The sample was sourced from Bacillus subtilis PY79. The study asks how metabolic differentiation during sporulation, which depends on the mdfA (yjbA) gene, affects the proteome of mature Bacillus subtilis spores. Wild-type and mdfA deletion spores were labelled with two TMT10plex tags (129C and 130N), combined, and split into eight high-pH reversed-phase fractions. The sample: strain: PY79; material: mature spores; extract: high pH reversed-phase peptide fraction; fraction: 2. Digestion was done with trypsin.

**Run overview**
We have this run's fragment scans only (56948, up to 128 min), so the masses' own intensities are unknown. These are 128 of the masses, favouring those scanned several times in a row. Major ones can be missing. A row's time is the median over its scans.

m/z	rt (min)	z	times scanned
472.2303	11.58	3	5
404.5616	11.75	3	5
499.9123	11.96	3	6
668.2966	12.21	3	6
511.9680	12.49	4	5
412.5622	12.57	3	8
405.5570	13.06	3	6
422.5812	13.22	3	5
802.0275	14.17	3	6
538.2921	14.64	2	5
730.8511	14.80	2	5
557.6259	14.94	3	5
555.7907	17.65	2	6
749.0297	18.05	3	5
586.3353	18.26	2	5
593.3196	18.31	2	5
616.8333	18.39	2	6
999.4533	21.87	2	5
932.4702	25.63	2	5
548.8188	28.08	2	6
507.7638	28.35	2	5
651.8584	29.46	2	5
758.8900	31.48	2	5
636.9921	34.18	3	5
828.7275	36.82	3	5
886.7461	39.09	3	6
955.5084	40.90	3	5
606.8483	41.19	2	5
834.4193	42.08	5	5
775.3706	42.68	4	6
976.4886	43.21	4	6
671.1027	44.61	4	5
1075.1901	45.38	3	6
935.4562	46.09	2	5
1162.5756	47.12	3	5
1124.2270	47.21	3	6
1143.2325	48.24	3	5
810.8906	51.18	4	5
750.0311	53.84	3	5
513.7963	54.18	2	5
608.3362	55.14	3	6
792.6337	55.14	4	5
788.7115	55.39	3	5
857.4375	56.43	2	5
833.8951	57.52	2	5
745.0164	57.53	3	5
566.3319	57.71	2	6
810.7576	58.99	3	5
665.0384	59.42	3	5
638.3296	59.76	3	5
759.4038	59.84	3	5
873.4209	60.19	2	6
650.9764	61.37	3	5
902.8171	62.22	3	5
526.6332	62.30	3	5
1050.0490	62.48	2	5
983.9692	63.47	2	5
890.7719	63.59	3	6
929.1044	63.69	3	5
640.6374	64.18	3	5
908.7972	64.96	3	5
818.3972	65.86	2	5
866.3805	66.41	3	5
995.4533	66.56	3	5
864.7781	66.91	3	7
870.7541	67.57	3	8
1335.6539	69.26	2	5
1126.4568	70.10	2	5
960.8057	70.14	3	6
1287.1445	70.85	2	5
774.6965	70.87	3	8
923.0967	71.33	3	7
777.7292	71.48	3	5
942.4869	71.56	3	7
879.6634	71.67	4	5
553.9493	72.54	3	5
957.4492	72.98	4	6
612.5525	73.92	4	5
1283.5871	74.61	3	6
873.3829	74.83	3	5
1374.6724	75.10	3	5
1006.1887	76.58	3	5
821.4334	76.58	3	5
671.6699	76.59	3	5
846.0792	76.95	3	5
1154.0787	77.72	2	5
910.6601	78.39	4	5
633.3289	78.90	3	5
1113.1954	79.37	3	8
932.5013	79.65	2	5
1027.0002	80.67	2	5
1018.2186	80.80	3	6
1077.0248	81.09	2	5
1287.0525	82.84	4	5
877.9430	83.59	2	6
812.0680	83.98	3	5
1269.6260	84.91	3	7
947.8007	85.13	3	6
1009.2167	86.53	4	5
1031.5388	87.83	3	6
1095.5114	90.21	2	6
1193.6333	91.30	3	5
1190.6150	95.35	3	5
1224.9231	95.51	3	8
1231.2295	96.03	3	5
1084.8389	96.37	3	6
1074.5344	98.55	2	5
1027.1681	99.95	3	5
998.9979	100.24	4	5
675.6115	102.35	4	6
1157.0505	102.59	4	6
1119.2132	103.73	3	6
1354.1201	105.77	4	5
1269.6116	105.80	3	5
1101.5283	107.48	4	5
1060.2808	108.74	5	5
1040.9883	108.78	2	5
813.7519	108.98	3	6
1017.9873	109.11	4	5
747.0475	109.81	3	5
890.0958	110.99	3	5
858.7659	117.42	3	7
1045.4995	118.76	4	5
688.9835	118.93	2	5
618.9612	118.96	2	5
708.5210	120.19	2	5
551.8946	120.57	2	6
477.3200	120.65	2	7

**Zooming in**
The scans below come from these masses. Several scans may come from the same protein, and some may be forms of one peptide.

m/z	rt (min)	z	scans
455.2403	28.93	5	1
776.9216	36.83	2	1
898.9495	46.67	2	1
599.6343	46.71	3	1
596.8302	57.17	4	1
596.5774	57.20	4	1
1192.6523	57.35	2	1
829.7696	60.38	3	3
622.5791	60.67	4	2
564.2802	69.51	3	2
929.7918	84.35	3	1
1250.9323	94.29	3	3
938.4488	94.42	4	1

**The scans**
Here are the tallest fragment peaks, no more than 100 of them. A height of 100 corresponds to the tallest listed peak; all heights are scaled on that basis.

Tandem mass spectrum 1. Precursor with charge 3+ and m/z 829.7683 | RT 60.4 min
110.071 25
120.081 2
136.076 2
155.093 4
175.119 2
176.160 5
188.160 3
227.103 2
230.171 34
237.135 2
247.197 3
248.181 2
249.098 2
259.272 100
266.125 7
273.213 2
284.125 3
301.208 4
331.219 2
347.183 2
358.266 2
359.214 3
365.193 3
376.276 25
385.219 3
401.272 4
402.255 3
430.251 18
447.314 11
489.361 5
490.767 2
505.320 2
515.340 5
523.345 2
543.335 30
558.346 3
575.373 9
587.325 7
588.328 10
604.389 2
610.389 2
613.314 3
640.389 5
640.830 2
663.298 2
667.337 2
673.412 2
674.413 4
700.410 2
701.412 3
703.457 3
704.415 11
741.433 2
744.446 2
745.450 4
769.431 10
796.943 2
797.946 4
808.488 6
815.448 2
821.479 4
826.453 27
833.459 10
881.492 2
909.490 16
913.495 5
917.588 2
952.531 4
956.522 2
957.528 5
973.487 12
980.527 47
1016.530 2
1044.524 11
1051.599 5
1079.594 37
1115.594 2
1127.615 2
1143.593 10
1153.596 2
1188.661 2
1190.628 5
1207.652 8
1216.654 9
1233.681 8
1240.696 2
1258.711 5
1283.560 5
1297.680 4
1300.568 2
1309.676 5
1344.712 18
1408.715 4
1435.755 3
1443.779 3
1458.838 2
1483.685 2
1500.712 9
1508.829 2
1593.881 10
Peak identities: 376.276: y1 +K[+229.1629]; 447.314: y2 +A; 575.373: y3 +Q; 704.415: y4 +E; 833.459: y5 +E; 980.527: y6 +F; 490.767: y6^2+; 1079.594: y7 +V; 1207.652: y8 +Q; 1344.712: y9 +H; 1443.779: y10 +V; 301.208: b1 +[+229.1629]-A; 430.251: b2 +E; 543.335: b3 +L; 640.389: b4 +P; 769.431: b5 +E; 826.453: b6 +G; 973.487: b7 +M[+15.9949]; 1044.524: b8 +A; 1143.593: b9 +V; 640.830: b10^2+ +H; 1408.715: b11 +Q; 358.266: y1-18; 558.346: y3-17; 815.448: y5-18; 1190.628: y8-17; 909.490: b7-64; 1216.654: b10-64; 273.213: a1; 402.255: a2; 515.340: a3; 741.433: a5; 1016.530: a8; 1115.594: a9; 227.103: int PE; 237.135: int VH; 266.125: int HQ; 284.125: int PEG; 365.193: int VHQ; 110.071: Imm-H; 120.081: Imm-F; 230.171: tag ion
Proposed sequence: [+229.1629]-AELPEGM[+15.9949]AVHQVFEEQAK[+229.1629] - 99%
Source protein: Surfactin synthase subunit 2 (srfAB, Q04747)

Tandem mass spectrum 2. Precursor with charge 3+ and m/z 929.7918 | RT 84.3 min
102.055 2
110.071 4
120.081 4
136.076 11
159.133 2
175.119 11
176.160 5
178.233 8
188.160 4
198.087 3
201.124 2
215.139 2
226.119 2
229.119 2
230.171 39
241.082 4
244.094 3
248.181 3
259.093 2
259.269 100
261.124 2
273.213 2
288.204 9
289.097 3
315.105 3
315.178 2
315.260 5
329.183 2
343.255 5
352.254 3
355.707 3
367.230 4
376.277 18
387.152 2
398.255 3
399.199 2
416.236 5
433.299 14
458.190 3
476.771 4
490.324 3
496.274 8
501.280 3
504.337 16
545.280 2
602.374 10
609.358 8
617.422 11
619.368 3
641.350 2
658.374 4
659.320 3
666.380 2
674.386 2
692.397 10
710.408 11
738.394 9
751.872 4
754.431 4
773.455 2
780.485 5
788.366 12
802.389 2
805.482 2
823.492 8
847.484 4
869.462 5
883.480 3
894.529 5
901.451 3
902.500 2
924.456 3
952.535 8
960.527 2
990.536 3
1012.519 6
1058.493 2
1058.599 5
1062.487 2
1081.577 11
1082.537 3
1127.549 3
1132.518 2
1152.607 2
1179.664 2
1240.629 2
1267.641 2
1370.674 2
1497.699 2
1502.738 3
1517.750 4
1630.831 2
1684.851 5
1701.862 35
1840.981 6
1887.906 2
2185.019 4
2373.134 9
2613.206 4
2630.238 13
Peak identities: 175.119: y1 +R; 288.204: y2 +L; 674.386: y6; 773.455: y7 +V; 902.500: y8 +E; 1058.599: y9 +R; 416.236: b2 +[+229.1629]-AD; 545.280: b3 +E; 659.320: b4 +N; 788.366: b5 +E; 901.451: b6 +I; 1132.518: b8 +C[+57.0215]A; 2185.019: b17; 329.183: y6-17^2+; 273.213: a1; 102.055: Imm-E; 120.081: Imm-F; 136.076: Imm-Y; 230.171: tag ion
Proposed sequence: [+229.1629]-ADENEIC[+57.0215]AYFTADREVAVSELR - 90%
Source protein: Surfactin synthase subunit 2 (srfAB, Q04747)

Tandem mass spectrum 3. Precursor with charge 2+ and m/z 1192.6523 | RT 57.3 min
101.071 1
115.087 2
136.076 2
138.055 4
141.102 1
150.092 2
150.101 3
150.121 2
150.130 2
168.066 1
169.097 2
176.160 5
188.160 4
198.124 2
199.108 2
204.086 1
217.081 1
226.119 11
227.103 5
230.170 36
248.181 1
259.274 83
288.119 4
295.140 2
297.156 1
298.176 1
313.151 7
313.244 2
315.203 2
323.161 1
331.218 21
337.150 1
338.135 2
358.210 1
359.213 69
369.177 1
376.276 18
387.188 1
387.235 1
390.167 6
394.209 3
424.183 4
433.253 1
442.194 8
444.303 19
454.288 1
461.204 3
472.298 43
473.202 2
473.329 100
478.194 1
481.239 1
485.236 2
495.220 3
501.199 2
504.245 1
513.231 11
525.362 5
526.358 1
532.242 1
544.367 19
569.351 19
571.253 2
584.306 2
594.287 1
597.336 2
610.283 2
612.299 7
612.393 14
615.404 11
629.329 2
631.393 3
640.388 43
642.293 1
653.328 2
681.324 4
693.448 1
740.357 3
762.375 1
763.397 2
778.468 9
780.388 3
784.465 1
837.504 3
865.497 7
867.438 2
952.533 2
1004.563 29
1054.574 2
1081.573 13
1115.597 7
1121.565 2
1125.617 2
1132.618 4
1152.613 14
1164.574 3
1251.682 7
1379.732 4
Peak identities: 376.276: y1 +K[+229.1629]; 473.329: y2 +P; 544.367: y3 +A; 615.404: y4 +A; 778.468: y5 +Y; 1004.563: y7 +PE; 1132.618: y8 +Q; 359.213: b1 +[+229.1629]-E; 472.298: b2 +L; 569.351: b3 +P; 640.388: b4 +A; 865.497: b6 +PQ; 952.533: b7 +S; 1081.573: b8 +E; 1152.613: b9 +A; 1251.682: b10 +V; 1379.732: b11 +Q; 526.358: y3-18; 1115.597: y8-17; 454.288: b2-18; 331.218: a1; 444.303: a2; 612.393: a4; 837.504: a6; 141.102: int PA-28; 169.097: int PA; 198.124: int PQ-28; 199.108: int PE-28; 217.081: int SE; 226.119: int PQ; 227.103: int PE; 288.119: int SEA; 295.140: int PQS-18; 297.156: int APQ; 313.151: int PQS; 387.188: int SEAV; 390.167: int PEY; 394.209: int PAPQ; 442.194: int PQSE; 461.204: int PEYA; 481.239: int PAPQS; 513.231: int PQSEA; 532.242: int PEYAA; 610.283: int PAPQSE; 612.299: int PQSEAV; 101.071: Imm-Q; 136.076: Imm-Y; 230.170: tag ion
Proposed sequence: [+229.1629]-ELPAPQSEAVQPEYAAPK[+229.1629] via the M+1 peak - 99%
Source protein: Surfactin synthase subunit 2 (srfAB, Q04747)

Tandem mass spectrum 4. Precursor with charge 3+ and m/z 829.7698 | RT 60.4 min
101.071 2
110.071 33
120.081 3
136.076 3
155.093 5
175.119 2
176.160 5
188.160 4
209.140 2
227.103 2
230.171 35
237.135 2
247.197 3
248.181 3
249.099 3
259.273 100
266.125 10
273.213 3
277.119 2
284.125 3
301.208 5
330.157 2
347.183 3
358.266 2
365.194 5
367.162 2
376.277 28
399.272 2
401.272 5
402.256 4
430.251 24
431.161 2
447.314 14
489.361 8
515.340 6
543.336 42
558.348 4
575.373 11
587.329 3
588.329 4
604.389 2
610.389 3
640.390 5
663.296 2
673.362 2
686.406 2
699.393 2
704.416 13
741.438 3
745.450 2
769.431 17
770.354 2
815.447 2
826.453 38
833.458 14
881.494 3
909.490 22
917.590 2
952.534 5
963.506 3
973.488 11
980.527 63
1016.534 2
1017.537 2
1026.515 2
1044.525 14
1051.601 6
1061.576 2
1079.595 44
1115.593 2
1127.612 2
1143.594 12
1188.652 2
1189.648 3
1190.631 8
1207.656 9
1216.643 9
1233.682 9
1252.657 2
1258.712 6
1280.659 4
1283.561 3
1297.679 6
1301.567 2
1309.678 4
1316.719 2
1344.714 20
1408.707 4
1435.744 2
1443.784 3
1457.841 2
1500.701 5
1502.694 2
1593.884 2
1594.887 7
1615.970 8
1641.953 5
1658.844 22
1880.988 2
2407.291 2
The same precursor as scan 1 and at about the same time. The peaks in common include scan 1's y3, y4, y5, y6, y7, y8, y9 and y10.
Peak identities: 376.277: y1 +K[+229.1629]; 447.314: y2 +A; 575.373: y3 +Q; 704.416: y4 +E; 833.458: y5 +E; 980.527: y6 +F; 1079.595: y7 +V; 1207.656: y8 +Q; 1344.714: y9 +H; 1443.784: y10 +V; 301.208: b1 +[+229.1629]-A; 430.251: b2 +E; 543.336: b3 +L; 640.390: b4 +P; 769.431: b5 +E; 826.453: b6 +G; 973.488: b7 +M[+15.9949]; 1044.525: b8 +A; 1143.594: b9 +V; 1280.659: b10 +H; 1408.707: b11 +Q; 358.266: y1-18; 558.348: y3-17; 686.406: y4-18; 815.447: y5-18; 963.506: y6-17; 1061.576: y7-18; 1189.648: y8-18; 1190.631: y8-17; 909.490: b7-64; 1026.515: b8-18; 273.213: a1; 402.256: a2; 515.340: a3; 741.438: a5; 1016.534: a8; 1115.593: a9; 1252.657: a10; 209.140: int VH-28; 227.103: int PE; 237.135: int VH; 266.125: int HQ; 277.119: int FE; 284.125: int PEG; 365.194: int VHQ; 431.161: int PEGM[+15.9949]; 101.071: Imm-Q; 110.071: Imm-H; 120.081: Imm-F; 230.171: tag ion; 1017.537: a8 iso1
Proposed sequence: [+229.1629]-AELPEGM[+15.9949]AVHQVFEEQAK[+229.1629] - 99%
Source protein: Surfactin synthase subunit 2 (srfAB, Q04747)

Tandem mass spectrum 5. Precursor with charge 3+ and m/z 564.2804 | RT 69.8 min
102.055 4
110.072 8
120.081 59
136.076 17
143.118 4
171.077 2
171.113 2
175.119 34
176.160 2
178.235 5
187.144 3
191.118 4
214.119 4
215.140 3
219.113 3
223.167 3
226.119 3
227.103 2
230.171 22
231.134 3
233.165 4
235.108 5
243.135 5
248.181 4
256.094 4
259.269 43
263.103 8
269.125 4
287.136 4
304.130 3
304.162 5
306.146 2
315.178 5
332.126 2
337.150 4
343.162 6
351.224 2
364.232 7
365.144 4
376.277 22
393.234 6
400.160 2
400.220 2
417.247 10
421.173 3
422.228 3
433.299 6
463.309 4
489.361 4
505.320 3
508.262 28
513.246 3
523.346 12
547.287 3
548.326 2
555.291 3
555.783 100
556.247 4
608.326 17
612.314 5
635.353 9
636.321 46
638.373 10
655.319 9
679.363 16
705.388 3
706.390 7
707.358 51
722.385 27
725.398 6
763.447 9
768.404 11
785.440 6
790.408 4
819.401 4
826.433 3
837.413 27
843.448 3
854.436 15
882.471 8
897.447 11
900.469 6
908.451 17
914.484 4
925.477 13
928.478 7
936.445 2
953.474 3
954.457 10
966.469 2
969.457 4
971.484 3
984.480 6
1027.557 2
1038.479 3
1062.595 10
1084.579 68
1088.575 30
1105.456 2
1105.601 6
Peak identities: 175.119: y1 +R; 304.162: y2 +E; 417.247: y3 +I; 635.353: y5 +AF; 722.385: y6 +S; 837.413: y7 +D; 984.480: y8 +F; 393.234: b1 +[+229.1629]-Y; 508.262: b2 +N[+0.9840]; 636.321: b4 +GA; 707.358: b5 +A; 969.457: b7 +FD; 287.136: y2-17; 400.220: y3-17; 547.287: y4-17; 819.401: y7-18; 966.469: y8-18; 1038.479: b8-18; 608.326: a4; 679.363: a5; 306.146: int SAF; 421.173: int AFDS; 102.055: Imm-E; 120.081: Imm-F; 136.076: Imm-Y; 230.171: tag ion
Proposed sequence: [+229.1629]-YN[+0.9840]GAAFDSAFIER - 99%
Source protein: Surfactin synthase subunit 2 (srfAB, Q04747)

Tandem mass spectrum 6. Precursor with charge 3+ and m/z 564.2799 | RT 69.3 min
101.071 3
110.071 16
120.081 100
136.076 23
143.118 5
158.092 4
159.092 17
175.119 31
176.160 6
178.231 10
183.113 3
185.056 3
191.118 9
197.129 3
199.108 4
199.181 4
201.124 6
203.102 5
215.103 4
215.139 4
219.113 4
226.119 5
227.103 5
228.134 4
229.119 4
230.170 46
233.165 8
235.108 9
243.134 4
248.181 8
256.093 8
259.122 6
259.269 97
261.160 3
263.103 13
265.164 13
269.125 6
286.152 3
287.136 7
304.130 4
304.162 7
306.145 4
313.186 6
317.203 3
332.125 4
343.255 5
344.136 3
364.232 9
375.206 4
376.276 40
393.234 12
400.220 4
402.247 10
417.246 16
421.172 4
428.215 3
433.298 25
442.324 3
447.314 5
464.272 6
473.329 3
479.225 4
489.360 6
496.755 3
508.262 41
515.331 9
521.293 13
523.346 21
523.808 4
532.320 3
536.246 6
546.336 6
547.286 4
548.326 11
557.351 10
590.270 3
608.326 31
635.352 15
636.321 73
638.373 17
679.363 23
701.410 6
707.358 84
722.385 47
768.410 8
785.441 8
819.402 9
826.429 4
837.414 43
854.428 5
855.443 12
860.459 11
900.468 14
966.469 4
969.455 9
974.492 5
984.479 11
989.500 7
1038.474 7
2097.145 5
Same precursor as scan 5. The peaks in common include that scan's b7, y1, y2, y3, y5, y6, y7 and y8.
Peak identities: 175.119: y1 +R; 304.162: y2 +E; 417.246: y3 +I; 635.352: y5 +AF; 722.385: y6 +S; 837.414: y7 +D; 984.479: y8 +F; 393.234: b1 +[+229.1629]-Y; 508.262: b2 +N[+0.9840]; 636.321: b4 +GA; 707.358: b5 +A; 854.428: b6 +F; 969.455: b7 +D; 158.092: y1-17; 286.152: y2-18; 287.136: y2-17; 400.220: y3-17; 547.286: y4-17; 819.402: y7-18; 966.469: y8-18; 1038.474: b8-18; 608.326: a4; 679.363: a5; 826.429: a6; 191.118: int AF-28; 215.139: int IE-28; 219.113: int AF; 233.165: int FI-28; 235.108: int FD-28; 243.134: int IE; 261.160: int FI; 263.103: int FD; 306.145: int SAF; 421.172: int AFDS; 120.081: Imm-F; 136.076: Imm-Y; 230.170: tag ion
Proposed sequence: [+229.1629]-YN[+0.9840]GAAFDSAFIER - 99%
Source protein: Surfactin synthase subunit 2 (srfAB, Q04747)

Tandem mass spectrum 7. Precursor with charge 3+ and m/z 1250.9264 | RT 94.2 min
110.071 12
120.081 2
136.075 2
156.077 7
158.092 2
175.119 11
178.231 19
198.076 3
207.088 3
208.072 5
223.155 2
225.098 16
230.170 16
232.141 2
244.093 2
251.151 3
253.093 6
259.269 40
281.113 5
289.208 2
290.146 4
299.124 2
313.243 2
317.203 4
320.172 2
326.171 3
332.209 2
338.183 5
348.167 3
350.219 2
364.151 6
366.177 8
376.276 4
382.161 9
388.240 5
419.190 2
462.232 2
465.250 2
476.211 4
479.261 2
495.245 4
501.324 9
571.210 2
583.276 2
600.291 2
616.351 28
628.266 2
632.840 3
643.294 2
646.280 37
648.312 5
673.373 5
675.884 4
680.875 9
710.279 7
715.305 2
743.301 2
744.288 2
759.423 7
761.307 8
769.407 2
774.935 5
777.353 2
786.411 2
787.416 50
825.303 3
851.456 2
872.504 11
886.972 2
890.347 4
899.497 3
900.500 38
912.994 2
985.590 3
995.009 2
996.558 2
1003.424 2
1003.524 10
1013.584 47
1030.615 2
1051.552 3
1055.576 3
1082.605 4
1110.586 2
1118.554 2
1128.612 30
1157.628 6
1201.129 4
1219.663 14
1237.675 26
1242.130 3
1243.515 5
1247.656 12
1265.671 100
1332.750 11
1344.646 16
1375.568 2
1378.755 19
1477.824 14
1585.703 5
Peak identities: 175.119: y1 +R; 290.146: y2 +D; 419.190: y3 +E; 710.279: y6 +GSM[+15.9949]; 825.303: y7 +N[+0.9840]; 317.203: b1 +[+229.1629]-S; 388.240: b2 +A; 501.324: b3 +L; 616.351: b4 +D; 673.373: b5 +G; 787.416: b6 +N; 900.500: b7 +L; 1013.584: b8 +L; 1128.612: b9 +N[+0.9840]; 1265.671: b10 +H; 1378.755: b11 +L; 1477.824: b12 +V; 774.935: b13^2+ +A; 912.994: b15^2+ +FE; 1051.552: b17^2+ +NY; 158.092: y1-17; 646.280: y6-64; 761.307: y7-64; 890.347: y8-64; 1375.568: y12-64; 1585.703: y14-64; 769.407: b6-18; 996.558: b8-17; 1247.656: b10-18; 680.875: b11-18^2+; 289.208: a1; 759.423: a6; 872.504: a7; 985.590: a8; 1237.675: a10; 223.155: int HL-28; 225.098: int N[+0.9840]H-28; 244.093: int EN; 251.151: int HL; 253.093: int N[+0.9840]H; 326.171: int PLD; 350.219: int HLV; 366.177: int LN[+0.9840]H; 465.250: int N[+0.9840]HLV; 479.261: int LLN[+0.9840]H; 583.276: int PLDQE; 110.071: Imm-H; 120.081: Imm-F; 136.075: Imm-Y; 230.170: tag ion
Proposed sequence: [+229.1629]-SALDGNLLN[+0.9840]HLVAFENYPLDQELEN[+0.9840]GSM[+15.9949]EDR - 98%
Source protein: Surfactin synthase subunit 2 (srfAB, Q04747)

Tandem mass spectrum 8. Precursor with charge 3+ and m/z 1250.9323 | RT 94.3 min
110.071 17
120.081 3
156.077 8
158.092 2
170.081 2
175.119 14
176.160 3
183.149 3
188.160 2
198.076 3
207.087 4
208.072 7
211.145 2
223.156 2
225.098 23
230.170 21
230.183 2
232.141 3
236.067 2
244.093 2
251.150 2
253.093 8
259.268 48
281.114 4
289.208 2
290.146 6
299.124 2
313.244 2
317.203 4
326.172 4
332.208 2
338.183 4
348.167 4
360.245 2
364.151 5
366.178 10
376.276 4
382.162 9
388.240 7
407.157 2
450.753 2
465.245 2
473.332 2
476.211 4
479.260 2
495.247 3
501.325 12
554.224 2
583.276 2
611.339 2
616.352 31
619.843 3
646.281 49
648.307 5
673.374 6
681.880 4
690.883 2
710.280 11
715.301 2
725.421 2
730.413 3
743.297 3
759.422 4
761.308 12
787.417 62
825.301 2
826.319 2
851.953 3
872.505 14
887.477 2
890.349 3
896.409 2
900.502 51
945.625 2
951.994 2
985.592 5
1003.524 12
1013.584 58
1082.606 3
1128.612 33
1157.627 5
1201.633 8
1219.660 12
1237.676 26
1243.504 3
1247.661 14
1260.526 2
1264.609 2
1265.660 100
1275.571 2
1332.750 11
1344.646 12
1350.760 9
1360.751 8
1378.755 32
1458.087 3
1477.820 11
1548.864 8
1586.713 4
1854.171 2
Same precursor as scan 7 and at about the same time. The peaks in common include that scan's b8, b9, b11, b12, y1, y2, y6 and y7.
Peak identities: 175.119: y1 +R; 290.146: y2 +D; 710.280: y6; 825.301: y7 +N[+0.9840]; 317.203: b1 +[+229.1629]-S; 388.240: b2 +A; 501.325: b3 +L; 616.352: b4 +D; 673.374: b5 +G; 787.417: b6 +N; 900.502: b7 +L; 1013.584: b8 +L; 1128.612: b9 +N[+0.9840]; 1378.755: b11 +HL; 1477.820: b12 +V; 1548.864: b13 +A; 158.092: y1-17; 646.281: y6-64; 761.308: y7-64; 890.349: y8-64; 1247.661: b10-18; 1360.751: b11-18; 730.413: b12-18^2+; 289.208: a1; 360.245: a2; 473.332: a3; 759.422: a6; 872.505: a7; 985.592: a8; 1350.760: a11; 183.149: int PL-28; 211.145: int PL; 223.156: int HL-28; 225.098: int N[+0.9840]H-28; 244.093: int EN; 251.150: int HL; 253.093: int N[+0.9840]H; 326.172: int PLD; 366.178: int LN[+0.9840]H; 407.157: int ENY; 465.245: int N[+0.9840]HLV; 479.260: int LLN[+0.9840]H; 554.224: int FENY; 583.276: int PLDQE; 110.071: Imm-H; 120.081: Imm-F; 230.170: tag ion
Proposed sequence: [+229.1629]-SALDGNLLN[+0.9840]HLVAFENYPLDQELEN[+0.9840]GSM[+15.9949]EDR - 80%; alternatively [+229.1629]-SALDGNLLN[+0.9840]HLVAFENYPLDQELENGSM[+15.9949]EDR via the M+1 peak - 15%
The extra dalton could be deamidation or an isotope peak.
Source protein: Surfactin synthase subunit 2 (srfAB, Q04747)

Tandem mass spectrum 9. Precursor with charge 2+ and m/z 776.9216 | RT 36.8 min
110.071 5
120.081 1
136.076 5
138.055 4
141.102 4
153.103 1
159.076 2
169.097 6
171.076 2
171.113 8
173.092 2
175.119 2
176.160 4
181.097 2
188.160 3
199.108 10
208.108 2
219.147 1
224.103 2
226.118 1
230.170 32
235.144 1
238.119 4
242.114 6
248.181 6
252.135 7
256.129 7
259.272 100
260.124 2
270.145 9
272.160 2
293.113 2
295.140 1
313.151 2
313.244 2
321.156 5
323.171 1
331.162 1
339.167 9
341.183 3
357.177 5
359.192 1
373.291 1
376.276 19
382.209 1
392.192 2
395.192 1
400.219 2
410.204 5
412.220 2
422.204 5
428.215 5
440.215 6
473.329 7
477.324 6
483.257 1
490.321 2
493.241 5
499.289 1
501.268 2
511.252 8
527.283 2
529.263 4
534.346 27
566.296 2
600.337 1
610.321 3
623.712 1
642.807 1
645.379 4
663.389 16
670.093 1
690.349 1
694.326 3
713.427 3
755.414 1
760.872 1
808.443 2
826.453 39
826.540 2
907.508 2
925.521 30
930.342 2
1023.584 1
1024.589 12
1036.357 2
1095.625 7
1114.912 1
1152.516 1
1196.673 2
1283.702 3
Peak identities: 376.276: y1 +K[+229.1629]; 477.324: y2 +T; 534.346: y3 +G; 663.389: y4 +E; 826.453: y5 +Y; 925.521: y6 +V; 1024.589: y7 +V; 1095.625: y8 +A; 1196.673: y9 +T; 1283.702: y10 +S; 199.108: b2 +TP; 270.145: b3 +A; 357.177: b4 +S; 529.263: b6 +TA; 645.379: y4-18; 808.443: y5-18; 907.508: y6-18; 181.097: b2-18; 252.135: b3-18; 339.167: b4-18; 440.215: b5-18; 511.252: b6-18; 610.321: b7-18; 171.113: a2; 501.268: a6; 141.102: int PA-28; 159.076: int AS; 169.097: int PA; 173.092: int TA; 238.119: int PAS-18; 242.114: int AST-18; 256.129: int PAS; 260.124: int AST; 272.160: int TAV; 293.113: int YE; 331.162: int ASTA; 359.192: int STAV; 428.215: int PASTA; 527.283: int PASTAV; 136.076: Imm-Y; 230.170: tag ion
Proposed sequence: TPASTAVVYEGTK[+229.1629] - 99%
Source protein: Surfactin synthase subunit 2 (srfAB, Q04747)

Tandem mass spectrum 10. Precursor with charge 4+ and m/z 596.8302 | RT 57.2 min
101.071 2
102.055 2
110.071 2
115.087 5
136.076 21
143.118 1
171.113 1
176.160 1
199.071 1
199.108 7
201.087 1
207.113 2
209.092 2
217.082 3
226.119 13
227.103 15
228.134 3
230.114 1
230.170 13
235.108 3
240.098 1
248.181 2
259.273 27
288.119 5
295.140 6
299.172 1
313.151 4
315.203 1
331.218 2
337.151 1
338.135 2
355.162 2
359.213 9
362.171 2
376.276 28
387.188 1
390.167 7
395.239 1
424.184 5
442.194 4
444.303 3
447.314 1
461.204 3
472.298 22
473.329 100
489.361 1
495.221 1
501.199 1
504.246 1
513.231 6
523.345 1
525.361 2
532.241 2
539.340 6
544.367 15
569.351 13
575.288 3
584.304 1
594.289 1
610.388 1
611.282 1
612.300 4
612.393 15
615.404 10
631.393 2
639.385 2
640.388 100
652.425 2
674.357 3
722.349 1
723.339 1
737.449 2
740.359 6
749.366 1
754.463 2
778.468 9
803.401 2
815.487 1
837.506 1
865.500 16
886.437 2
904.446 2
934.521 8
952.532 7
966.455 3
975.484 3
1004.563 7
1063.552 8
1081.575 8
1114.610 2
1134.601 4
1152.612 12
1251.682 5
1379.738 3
Peak identities: 376.276: y1 +K[+229.1629]; 473.329: y2 +P; 544.367: y3 +A; 615.404: y4 +A; 778.468: y5 +Y; 1004.563: y7 +PE; 359.213: b1 +[+229.1629]-E; 472.298: b2 +L; 569.351: b3 +P; 640.388: b4 +A; 865.500: b6 +PQ; 952.532: b7 +S; 1081.575: b8 +E; 1152.612: b9 +A; 1251.682: b10 +V; 1379.738: b11 +Q; 1114.610: y8-18; 934.521: b7-18; 1134.601: b9-18; 331.218: a1; 444.303: a2; 612.393: a4; 837.506: a6; 143.118: int AV-28; 171.113: int AV; 199.071: int SE-18; 199.108: int PE-28; 201.087: int EA; 207.113: int YA-28; 209.092: int PE-18; 217.082: int SE; 226.119: int PQ; 227.103: int PE; 228.134: int VQ; 235.108: int YA; 288.119: int SEA; 295.140: int PQS-18; 299.172: int AVQ; 313.151: int PQS; 337.151: int QPE-18; 355.162: int QPE; 387.188: int SEAV; 390.167: int PEY; 442.194: int PQSE; 461.204: int PEYA; 513.231: int PQSEA; 532.241: int PEYAA; 612.300: int PQSEAV; 101.071: Imm-Q; 102.055: Imm-E; 136.076: Imm-Y; 230.170: tag ion
Proposed sequence: [+229.1629]-ELPAPQSEAVQPEYAAPK[+229.1629] via the M+1 peak - 99%
Source protein: Surfactin synthase subunit 2 (srfAB, Q04747)

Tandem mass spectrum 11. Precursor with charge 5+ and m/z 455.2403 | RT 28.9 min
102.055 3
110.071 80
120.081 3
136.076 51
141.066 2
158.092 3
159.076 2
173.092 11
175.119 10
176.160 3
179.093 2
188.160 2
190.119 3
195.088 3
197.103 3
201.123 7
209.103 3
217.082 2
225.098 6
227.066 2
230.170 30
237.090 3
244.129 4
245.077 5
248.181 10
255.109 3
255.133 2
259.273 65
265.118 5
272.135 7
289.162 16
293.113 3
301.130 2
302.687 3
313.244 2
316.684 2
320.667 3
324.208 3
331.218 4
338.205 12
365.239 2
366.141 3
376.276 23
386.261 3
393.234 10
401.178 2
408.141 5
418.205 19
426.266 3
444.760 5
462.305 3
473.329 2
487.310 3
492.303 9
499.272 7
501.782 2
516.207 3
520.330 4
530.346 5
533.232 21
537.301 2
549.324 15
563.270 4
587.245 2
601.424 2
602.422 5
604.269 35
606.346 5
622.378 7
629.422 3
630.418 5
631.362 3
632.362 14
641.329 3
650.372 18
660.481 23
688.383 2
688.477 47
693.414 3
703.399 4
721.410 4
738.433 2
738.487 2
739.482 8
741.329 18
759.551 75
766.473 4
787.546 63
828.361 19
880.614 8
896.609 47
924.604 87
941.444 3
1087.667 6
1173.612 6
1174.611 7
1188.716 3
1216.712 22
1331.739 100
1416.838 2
Peak identities: 175.119: y1 +R; 289.162: y2 +N; 418.205: y3 +E; 533.232: y4 +D; 604.269: y5 +A; 741.329: y6 +H; 828.361: y7 +S; 941.444: y8 +I; 331.218: b1 +[+229.1629]-T; 688.477: b2 +K[+229.1629]; 787.546: b3 +V; 924.604: b4 +H; 1087.667: b5 +Y; 1216.712: b6 +E; 1331.739: b7 +D; 158.092: y1-17; 272.135: y2-17; 401.178: y3-17; 516.207: y4-17; 587.245: y5-17; 660.481: a2; 759.551: a3; 896.609: a4; 1188.716: a6; 197.103: int SH-28; 201.123: int IS; 209.103: int HA; 217.082: int ED-28; 225.098: int SH; 227.066: int ED-18; 245.077: int ED; 265.118: int YE-28; 293.113: int YE; 301.130: int HY; 408.141: int YED; 102.055: Imm-E; 110.071: Imm-H; 136.076: Imm-Y; 230.170: tag ion
Proposed sequence: [+229.1629]-TK[+229.1629]VHYEDISHADENR - 99%
Source protein: Surfactin synthase subunit 2 (srfAB, Q04747)

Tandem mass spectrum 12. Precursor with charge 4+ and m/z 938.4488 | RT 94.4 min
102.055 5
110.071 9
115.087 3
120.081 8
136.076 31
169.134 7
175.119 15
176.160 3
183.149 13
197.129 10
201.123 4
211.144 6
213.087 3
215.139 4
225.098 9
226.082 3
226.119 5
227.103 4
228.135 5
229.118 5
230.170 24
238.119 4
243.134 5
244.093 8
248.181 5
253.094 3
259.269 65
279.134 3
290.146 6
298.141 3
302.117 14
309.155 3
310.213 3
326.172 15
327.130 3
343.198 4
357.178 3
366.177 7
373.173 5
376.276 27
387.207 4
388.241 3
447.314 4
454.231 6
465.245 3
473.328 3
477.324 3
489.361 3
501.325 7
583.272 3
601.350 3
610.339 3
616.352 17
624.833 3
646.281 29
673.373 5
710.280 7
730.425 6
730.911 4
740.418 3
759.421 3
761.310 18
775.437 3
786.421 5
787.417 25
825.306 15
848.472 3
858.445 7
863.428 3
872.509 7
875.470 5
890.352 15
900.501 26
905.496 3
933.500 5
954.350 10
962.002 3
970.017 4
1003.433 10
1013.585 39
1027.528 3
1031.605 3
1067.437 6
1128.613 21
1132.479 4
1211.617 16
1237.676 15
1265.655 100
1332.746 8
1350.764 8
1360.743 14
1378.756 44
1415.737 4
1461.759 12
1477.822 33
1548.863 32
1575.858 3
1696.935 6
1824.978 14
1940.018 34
The same neutral mass as scan 7, in a different charge state and at about the same time. Recurring here: scan 7's b8, b9, b11, b12, y1, y2, y6 and y7.
Peak identities: 175.119: y1 +R; 290.146: y2 +D; 327.130: y5^2+ +SM[+15.9949]E; 710.280: y6 +G; 825.306: y7 +N[+0.9840]; 954.350: y8 +E; 1067.437: y9 +L; 388.241: b2 +[+229.1629]-SA; 501.325: b3 +L; 616.352: b4 +D; 673.373: b5 +G; 787.417: b6 +N; 900.501: b7 +L; 1013.585: b8 +L; 1128.613: b9 +N[+0.9840]; 1378.756: b11 +HL; 1477.822: b12 +V; 1548.863: b13 +A; 848.472: b14^2+ +F; 1824.978: b15 +E; 970.017: b16^2+ +N; 646.281: y6-64; 761.310: y7-64; 890.352: y8-64; 1003.433: y9-64; 1132.479: y10-64; 1360.743: b11-18; 473.328: a3; 759.421: a6; 872.509: a7; 1350.764: a11; 183.149: int PL-28; 201.123: int LD-28; 211.144: int PL; 215.139: int EL-28; 225.098: int N[+0.9840]H-28; 226.082: int EN-18; 228.135: int NL; 229.118: int LD; 243.134: int EL; 244.093: int EN; 253.094: int N[+0.9840]H; 326.172: int PLD; 357.178: int LDQ; 366.177: int LN[+0.9840]H; 454.231: int PLDQ; 465.245: int N[+0.9840]HLV; 583.272: int PLDQE; 102.055: Imm-E; 110.071: Imm-H; 120.081: Imm-F; 136.076: Imm-Y; 230.170: tag ion
Proposed sequence: [+229.1629]-SALDGNLLN[+0.9840]HLVAFENYPLDQELEN[+0.9840]GSM[+15.9949]EDR - 99%
Source protein: Surfactin synthase subunit 2 (srfAB, Q04747)

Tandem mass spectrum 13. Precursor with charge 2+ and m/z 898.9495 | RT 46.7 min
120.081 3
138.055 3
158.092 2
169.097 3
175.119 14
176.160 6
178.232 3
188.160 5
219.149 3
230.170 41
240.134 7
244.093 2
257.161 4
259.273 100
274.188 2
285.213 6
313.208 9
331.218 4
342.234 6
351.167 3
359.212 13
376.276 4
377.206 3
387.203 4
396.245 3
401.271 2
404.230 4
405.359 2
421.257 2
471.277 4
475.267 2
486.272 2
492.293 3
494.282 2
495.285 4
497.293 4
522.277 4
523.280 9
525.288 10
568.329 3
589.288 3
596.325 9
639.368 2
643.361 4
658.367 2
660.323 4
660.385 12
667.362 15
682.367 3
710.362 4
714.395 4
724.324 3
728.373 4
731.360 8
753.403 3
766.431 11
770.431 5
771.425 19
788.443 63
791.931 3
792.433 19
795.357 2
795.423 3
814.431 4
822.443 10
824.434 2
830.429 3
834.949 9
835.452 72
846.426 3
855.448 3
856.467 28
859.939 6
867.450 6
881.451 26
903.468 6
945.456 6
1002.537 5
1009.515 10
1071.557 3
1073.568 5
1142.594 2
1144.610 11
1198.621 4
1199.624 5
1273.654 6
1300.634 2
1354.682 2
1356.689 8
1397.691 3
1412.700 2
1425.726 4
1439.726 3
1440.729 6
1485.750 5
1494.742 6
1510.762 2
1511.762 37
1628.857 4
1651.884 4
Peak identities: 175.119: y1 +R; 274.188: y2 +V; 421.257: y3 +F; 492.293: y4 +A; 660.385: y6 +PA; 788.443: y7 +Q; 903.468: y8 +D; 1002.537: y9 +V; 1073.568: y10 +A; 1144.610: y11 +A; 1273.654: y12 +E; 377.206: b1 +[+229.1629]-M[+15.9949]; 724.324: b4 +M[+15.9949]EA; 795.357: b5 +A; 158.092: y1-17; 257.161: y2-17; 404.230: y3-17; 475.267: y4-17; 643.361: y6-17; 1356.689: y13-64; 589.288: b3-64; 660.323: b4-64; 731.360: b5-64; 830.429: b6-64; 945.456: b7-64; 240.134: int PAA; 387.203: int PAAF; 486.272: int PAAFV; 120.081: Imm-F; 230.170: tag ion
Proposed sequence: [+229.1629]-M[+15.9949]M[+15.9949]EAAVDQPAAFVR - 99%
Source protein: Surfactin synthase subunit 2 (srfAB, Q04747)

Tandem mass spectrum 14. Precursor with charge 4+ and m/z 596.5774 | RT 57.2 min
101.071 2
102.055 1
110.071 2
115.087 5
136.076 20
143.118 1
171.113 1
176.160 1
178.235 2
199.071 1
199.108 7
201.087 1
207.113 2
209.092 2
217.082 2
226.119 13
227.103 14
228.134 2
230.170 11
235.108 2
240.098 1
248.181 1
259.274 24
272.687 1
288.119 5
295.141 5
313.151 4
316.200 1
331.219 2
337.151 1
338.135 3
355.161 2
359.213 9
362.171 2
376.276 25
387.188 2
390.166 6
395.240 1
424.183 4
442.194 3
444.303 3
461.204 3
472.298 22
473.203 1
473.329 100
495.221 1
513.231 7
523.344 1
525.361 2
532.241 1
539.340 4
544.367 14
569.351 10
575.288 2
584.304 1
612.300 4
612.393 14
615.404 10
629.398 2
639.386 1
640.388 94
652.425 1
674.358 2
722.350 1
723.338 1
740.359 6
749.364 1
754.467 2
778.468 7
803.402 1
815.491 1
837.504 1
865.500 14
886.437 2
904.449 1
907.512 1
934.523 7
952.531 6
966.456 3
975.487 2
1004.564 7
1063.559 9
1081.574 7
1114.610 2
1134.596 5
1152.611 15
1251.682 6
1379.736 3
Peak identities: 376.276: y1 +K[+229.1629]; 473.329: y2 +P; 544.367: y3 +A; 272.687: y3^2+; 615.404: y4 +A; 778.468: y5 +Y; 907.512: y6 +E; 1004.564: y7 +P; 359.213: b1 +[+229.1629]-E; 472.298: b2 +L; 569.351: b3 +P; 640.388: b4 +A; 865.500: b6 +PQ; 952.531: b7 +S; 1081.574: b8 +E; 1152.611: b9 +A; 1251.682: b10 +V; 1379.736: b11 +Q; 1114.610: y8-18; 934.523: b7-18; 1063.559: b8-18; 1134.596: b9-18; 331.219: a1; 444.303: a2; 612.393: a4; 837.504: a6; 143.118: int AV-28; 171.113: int AV; 199.071: int SE-18; 199.108: int PE-28; 201.087: int EA; 207.113: int YA-28; 209.092: int PE-18; 217.082: int SE; 226.119: int PQ; 227.103: int PE; 228.134: int VQ; 235.108: int YA; 288.119: int SEA; 295.141: int PQS-18; 313.151: int PQS; 337.151: int QPE-18; 355.161: int QPE; 387.188: int SEAV; 390.166: int PEY; 442.194: int PQSE; 461.204: int PEYA; 513.231: int PQSEA; 532.241: int PEYAA; 612.300: int PQSEAV; 101.071: Imm-Q; 102.055: Imm-E; 136.076: Imm-Y; 230.170: tag ion
Proposed sequence: [+229.1629]-ELPAPQSEAVQPEYAAPK[+229.1629] - 99%
Source protein: Surfactin synthase subunit 2 (srfAB, Q04747)

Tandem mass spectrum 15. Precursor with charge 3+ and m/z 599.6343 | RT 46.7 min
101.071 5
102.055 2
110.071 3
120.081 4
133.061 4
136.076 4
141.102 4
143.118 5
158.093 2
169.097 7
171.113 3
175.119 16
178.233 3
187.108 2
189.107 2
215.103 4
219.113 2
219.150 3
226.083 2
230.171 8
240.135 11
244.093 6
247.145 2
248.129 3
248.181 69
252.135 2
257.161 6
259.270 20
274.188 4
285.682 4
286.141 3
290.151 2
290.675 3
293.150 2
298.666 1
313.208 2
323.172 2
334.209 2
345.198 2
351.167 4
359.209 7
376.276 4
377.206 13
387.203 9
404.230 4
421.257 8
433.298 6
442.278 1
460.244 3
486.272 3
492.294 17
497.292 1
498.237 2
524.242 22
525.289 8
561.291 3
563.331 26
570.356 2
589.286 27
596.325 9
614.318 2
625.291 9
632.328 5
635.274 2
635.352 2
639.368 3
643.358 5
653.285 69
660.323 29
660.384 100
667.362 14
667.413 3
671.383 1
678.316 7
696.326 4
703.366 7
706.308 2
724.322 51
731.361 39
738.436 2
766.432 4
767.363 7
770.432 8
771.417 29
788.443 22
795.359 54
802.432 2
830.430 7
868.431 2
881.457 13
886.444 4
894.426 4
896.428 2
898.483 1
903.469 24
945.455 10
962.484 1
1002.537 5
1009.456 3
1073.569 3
The same neutral mass as scan 13, in a different charge state and at about the same time. Shared peaks include that scan's y2, y3, y4, y6, y7, y8, y9 and y10.
Peak identities: 175.119: y1 +R; 274.188: y2 +V; 421.257: y3 +F; 492.294: y4 +A; 563.331: y5 +A; 660.384: y6 +P; 788.443: y7 +Q; 903.469: y8 +D; 1002.537: y9 +V; 1073.569: y10 +A; 377.206: b1 +[+229.1629]-M[+15.9949]; 524.242: b2 +M[+15.9949]; 653.285: b3 +E; 724.322: b4 +A; 795.359: b5 +A; 894.426: b6 +V; 1009.456: b7 +D; 158.093: y1-17; 257.161: y2-17; 404.230: y3-17; 643.358: y6-17; 771.417: y7-17; 886.444: y8-17; 460.244: b2-64; 589.286: b3-64; 635.274: b3-18; 660.323: b4-64; 706.308: b4-18; 731.361: b5-64; 830.430: b6-64; 945.455: b7-64; 625.291: a3; 696.326: a4; 767.363: a5; 141.102: int PA-28; 143.118: int AV-28; 169.097: int PA; 171.113: int AV; 187.108: int VD-28; 215.103: int VD; 219.113: int AF; 219.150: int FV-28; 240.135: int PAA; 244.093: int DQ; 247.145: int FV; 286.141: int AVD; 290.151: int AAF; 387.203: int PAAF; 486.272: int PAAFV; 101.071: Imm-Q; 102.055: Imm-E; 120.081: Imm-F; 230.171: tag ion
Proposed sequence: [+229.1629]-M[+15.9949]M[+15.9949]EAAVDQPAAFVR - 99%
Source protein: Surfactin synthase subunit 2 (srfAB, Q04747)

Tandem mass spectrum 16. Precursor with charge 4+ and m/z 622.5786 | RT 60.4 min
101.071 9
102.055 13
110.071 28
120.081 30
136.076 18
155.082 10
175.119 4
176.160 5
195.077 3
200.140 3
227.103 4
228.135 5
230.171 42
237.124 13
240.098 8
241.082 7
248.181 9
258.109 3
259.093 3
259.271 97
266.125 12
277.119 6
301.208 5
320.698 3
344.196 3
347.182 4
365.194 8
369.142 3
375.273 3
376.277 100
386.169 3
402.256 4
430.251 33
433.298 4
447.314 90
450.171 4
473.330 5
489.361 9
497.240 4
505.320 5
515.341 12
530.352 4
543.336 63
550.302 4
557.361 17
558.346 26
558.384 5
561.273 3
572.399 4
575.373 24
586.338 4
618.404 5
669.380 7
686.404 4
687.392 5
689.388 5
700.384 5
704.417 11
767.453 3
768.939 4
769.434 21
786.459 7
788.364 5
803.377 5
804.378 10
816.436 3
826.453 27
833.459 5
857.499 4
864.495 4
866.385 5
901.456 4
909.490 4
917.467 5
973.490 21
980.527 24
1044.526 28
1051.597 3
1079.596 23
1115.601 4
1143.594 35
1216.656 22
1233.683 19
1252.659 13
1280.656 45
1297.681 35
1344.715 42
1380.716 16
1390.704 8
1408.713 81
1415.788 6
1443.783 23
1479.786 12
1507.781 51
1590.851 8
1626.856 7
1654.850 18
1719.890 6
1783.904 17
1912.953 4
Same neutral mass as scan 1, at another charge and at about the same time. Shared peaks include that scan's y2, y3, y4, y5, y6, y7, y9 and y10.
Peak identities: 376.277: y1 +K[+229.1629]; 447.314: y2 +A; 575.373: y3 +Q; 704.417: y4 +E; 833.459: y5 +E; 980.527: y6 +F; 1079.596: y7 +V; 1344.715: y9 +HQ; 1443.783: y10 +V; 301.208: b1 +[+229.1629]-A; 430.251: b2 +E; 543.336: b3 +L; 769.434: b5 +PE; 826.453: b6 +G; 973.490: b7 +M[+15.9949]; 1044.526: b8 +A; 1143.594: b9 +V; 1280.656: b10 +H; 1408.713: b11 +Q; 1507.781: b12 +V; 1654.850: b13 +F; 1783.904: b14 +E; 1912.953: b15 +E; 557.361: y3-18; 558.346: y3-17; 686.404: y4-18; 687.392: y4-17; 344.196: y4-17^2+; 816.436: y5-17; 909.490: b7-64; 1216.656: b10-64; 1390.704: b11-18; 1590.851: b13-64; 1719.890: b14-64; 402.256: a2; 515.341: a3; 1115.601: a9; 1252.659: a10; 1380.716: a11; 1479.786: a12; 1626.856: a13; 200.140: int QV-28; 227.103: int PE; 228.135: int QV; 240.098: int EQ-18; 241.082: int EE-18; 258.109: int EQ; 259.093: int EE; 266.125: int HQ; 277.119: int FE; 365.194: int VHQ; 101.071: Imm-Q; 102.055: Imm-E; 110.071: Imm-H; 120.081: Imm-F; 230.171: tag ion
Proposed sequence: [+229.1629]-AELPEGM[+15.9949]AVHQVFEEQAK[+229.1629] - 99%
Source protein: Surfactin synthase subunit 2 (srfAB, Q04747)

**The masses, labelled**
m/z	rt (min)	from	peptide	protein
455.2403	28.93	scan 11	[+229.1629]-TK[+229.1629]VHYEDISHADENR	srfAB
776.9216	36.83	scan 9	TPASTAVVYEGTK[+229.1629]	srfAB
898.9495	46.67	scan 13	[+229.1629]-M[+15.9949]M[+15.9949]EAAVDQPAAFVR	srfAB
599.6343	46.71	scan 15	[+229.1629]-M[+15.9949]M[+15.9949]EAAVDQPAAFVR	srfAB
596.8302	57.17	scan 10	[+229.1629]-ELPAPQSEAVQPEYAAPK[+229.1629] via the M+1 peak	srfAB
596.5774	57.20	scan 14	[+229.1629]-ELPAPQSEAVQPEYAAPK[+229.1629]	srfAB
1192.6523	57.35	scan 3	[+229.1629]-ELPAPQSEAVQPEYAAPK[+229.1629] via the M+1 peak	srfAB
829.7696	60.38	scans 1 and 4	[+229.1629]-AELPEGM[+15.9949]AVHQVFEEQAK[+229.1629]	srfAB
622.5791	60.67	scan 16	[+229.1629]-AELPEGM[+15.9949]AVHQVFEEQAK[+229.1629]	srfAB
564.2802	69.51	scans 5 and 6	[+229.1629]-YN[+0.9840]GAAFDSAFIER	srfAB
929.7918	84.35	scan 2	[+229.1629]-ADENEIC[+57.0215]AYFTADREVAVSELR	srfAB
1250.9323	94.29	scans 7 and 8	[+229.1629]-SALDGNLLN[+0.9840]HLVAFENYPLDQELEN[+0.9840]GSM[+15.9949]EDR	srfAB
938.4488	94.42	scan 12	[+229.1629]-SALDGNLLN[+0.9840]HLVAFENYPLDQELEN[+0.9840]GSM[+15.9949]EDR	srfAB

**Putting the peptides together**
- Scans 1, 2, 3, 4, 5, 6, 7, 8, 9, 10, 11, 12, 13, 14, 15 and 16: 8 peptides of Surfactin synthase subunit 2 (srfAB, Q04747). These scans cover residues 85-99, 340-370, 404-416, 424-437, 459-476, 478-490, 895-916 and 950-967 of its 3583 residues.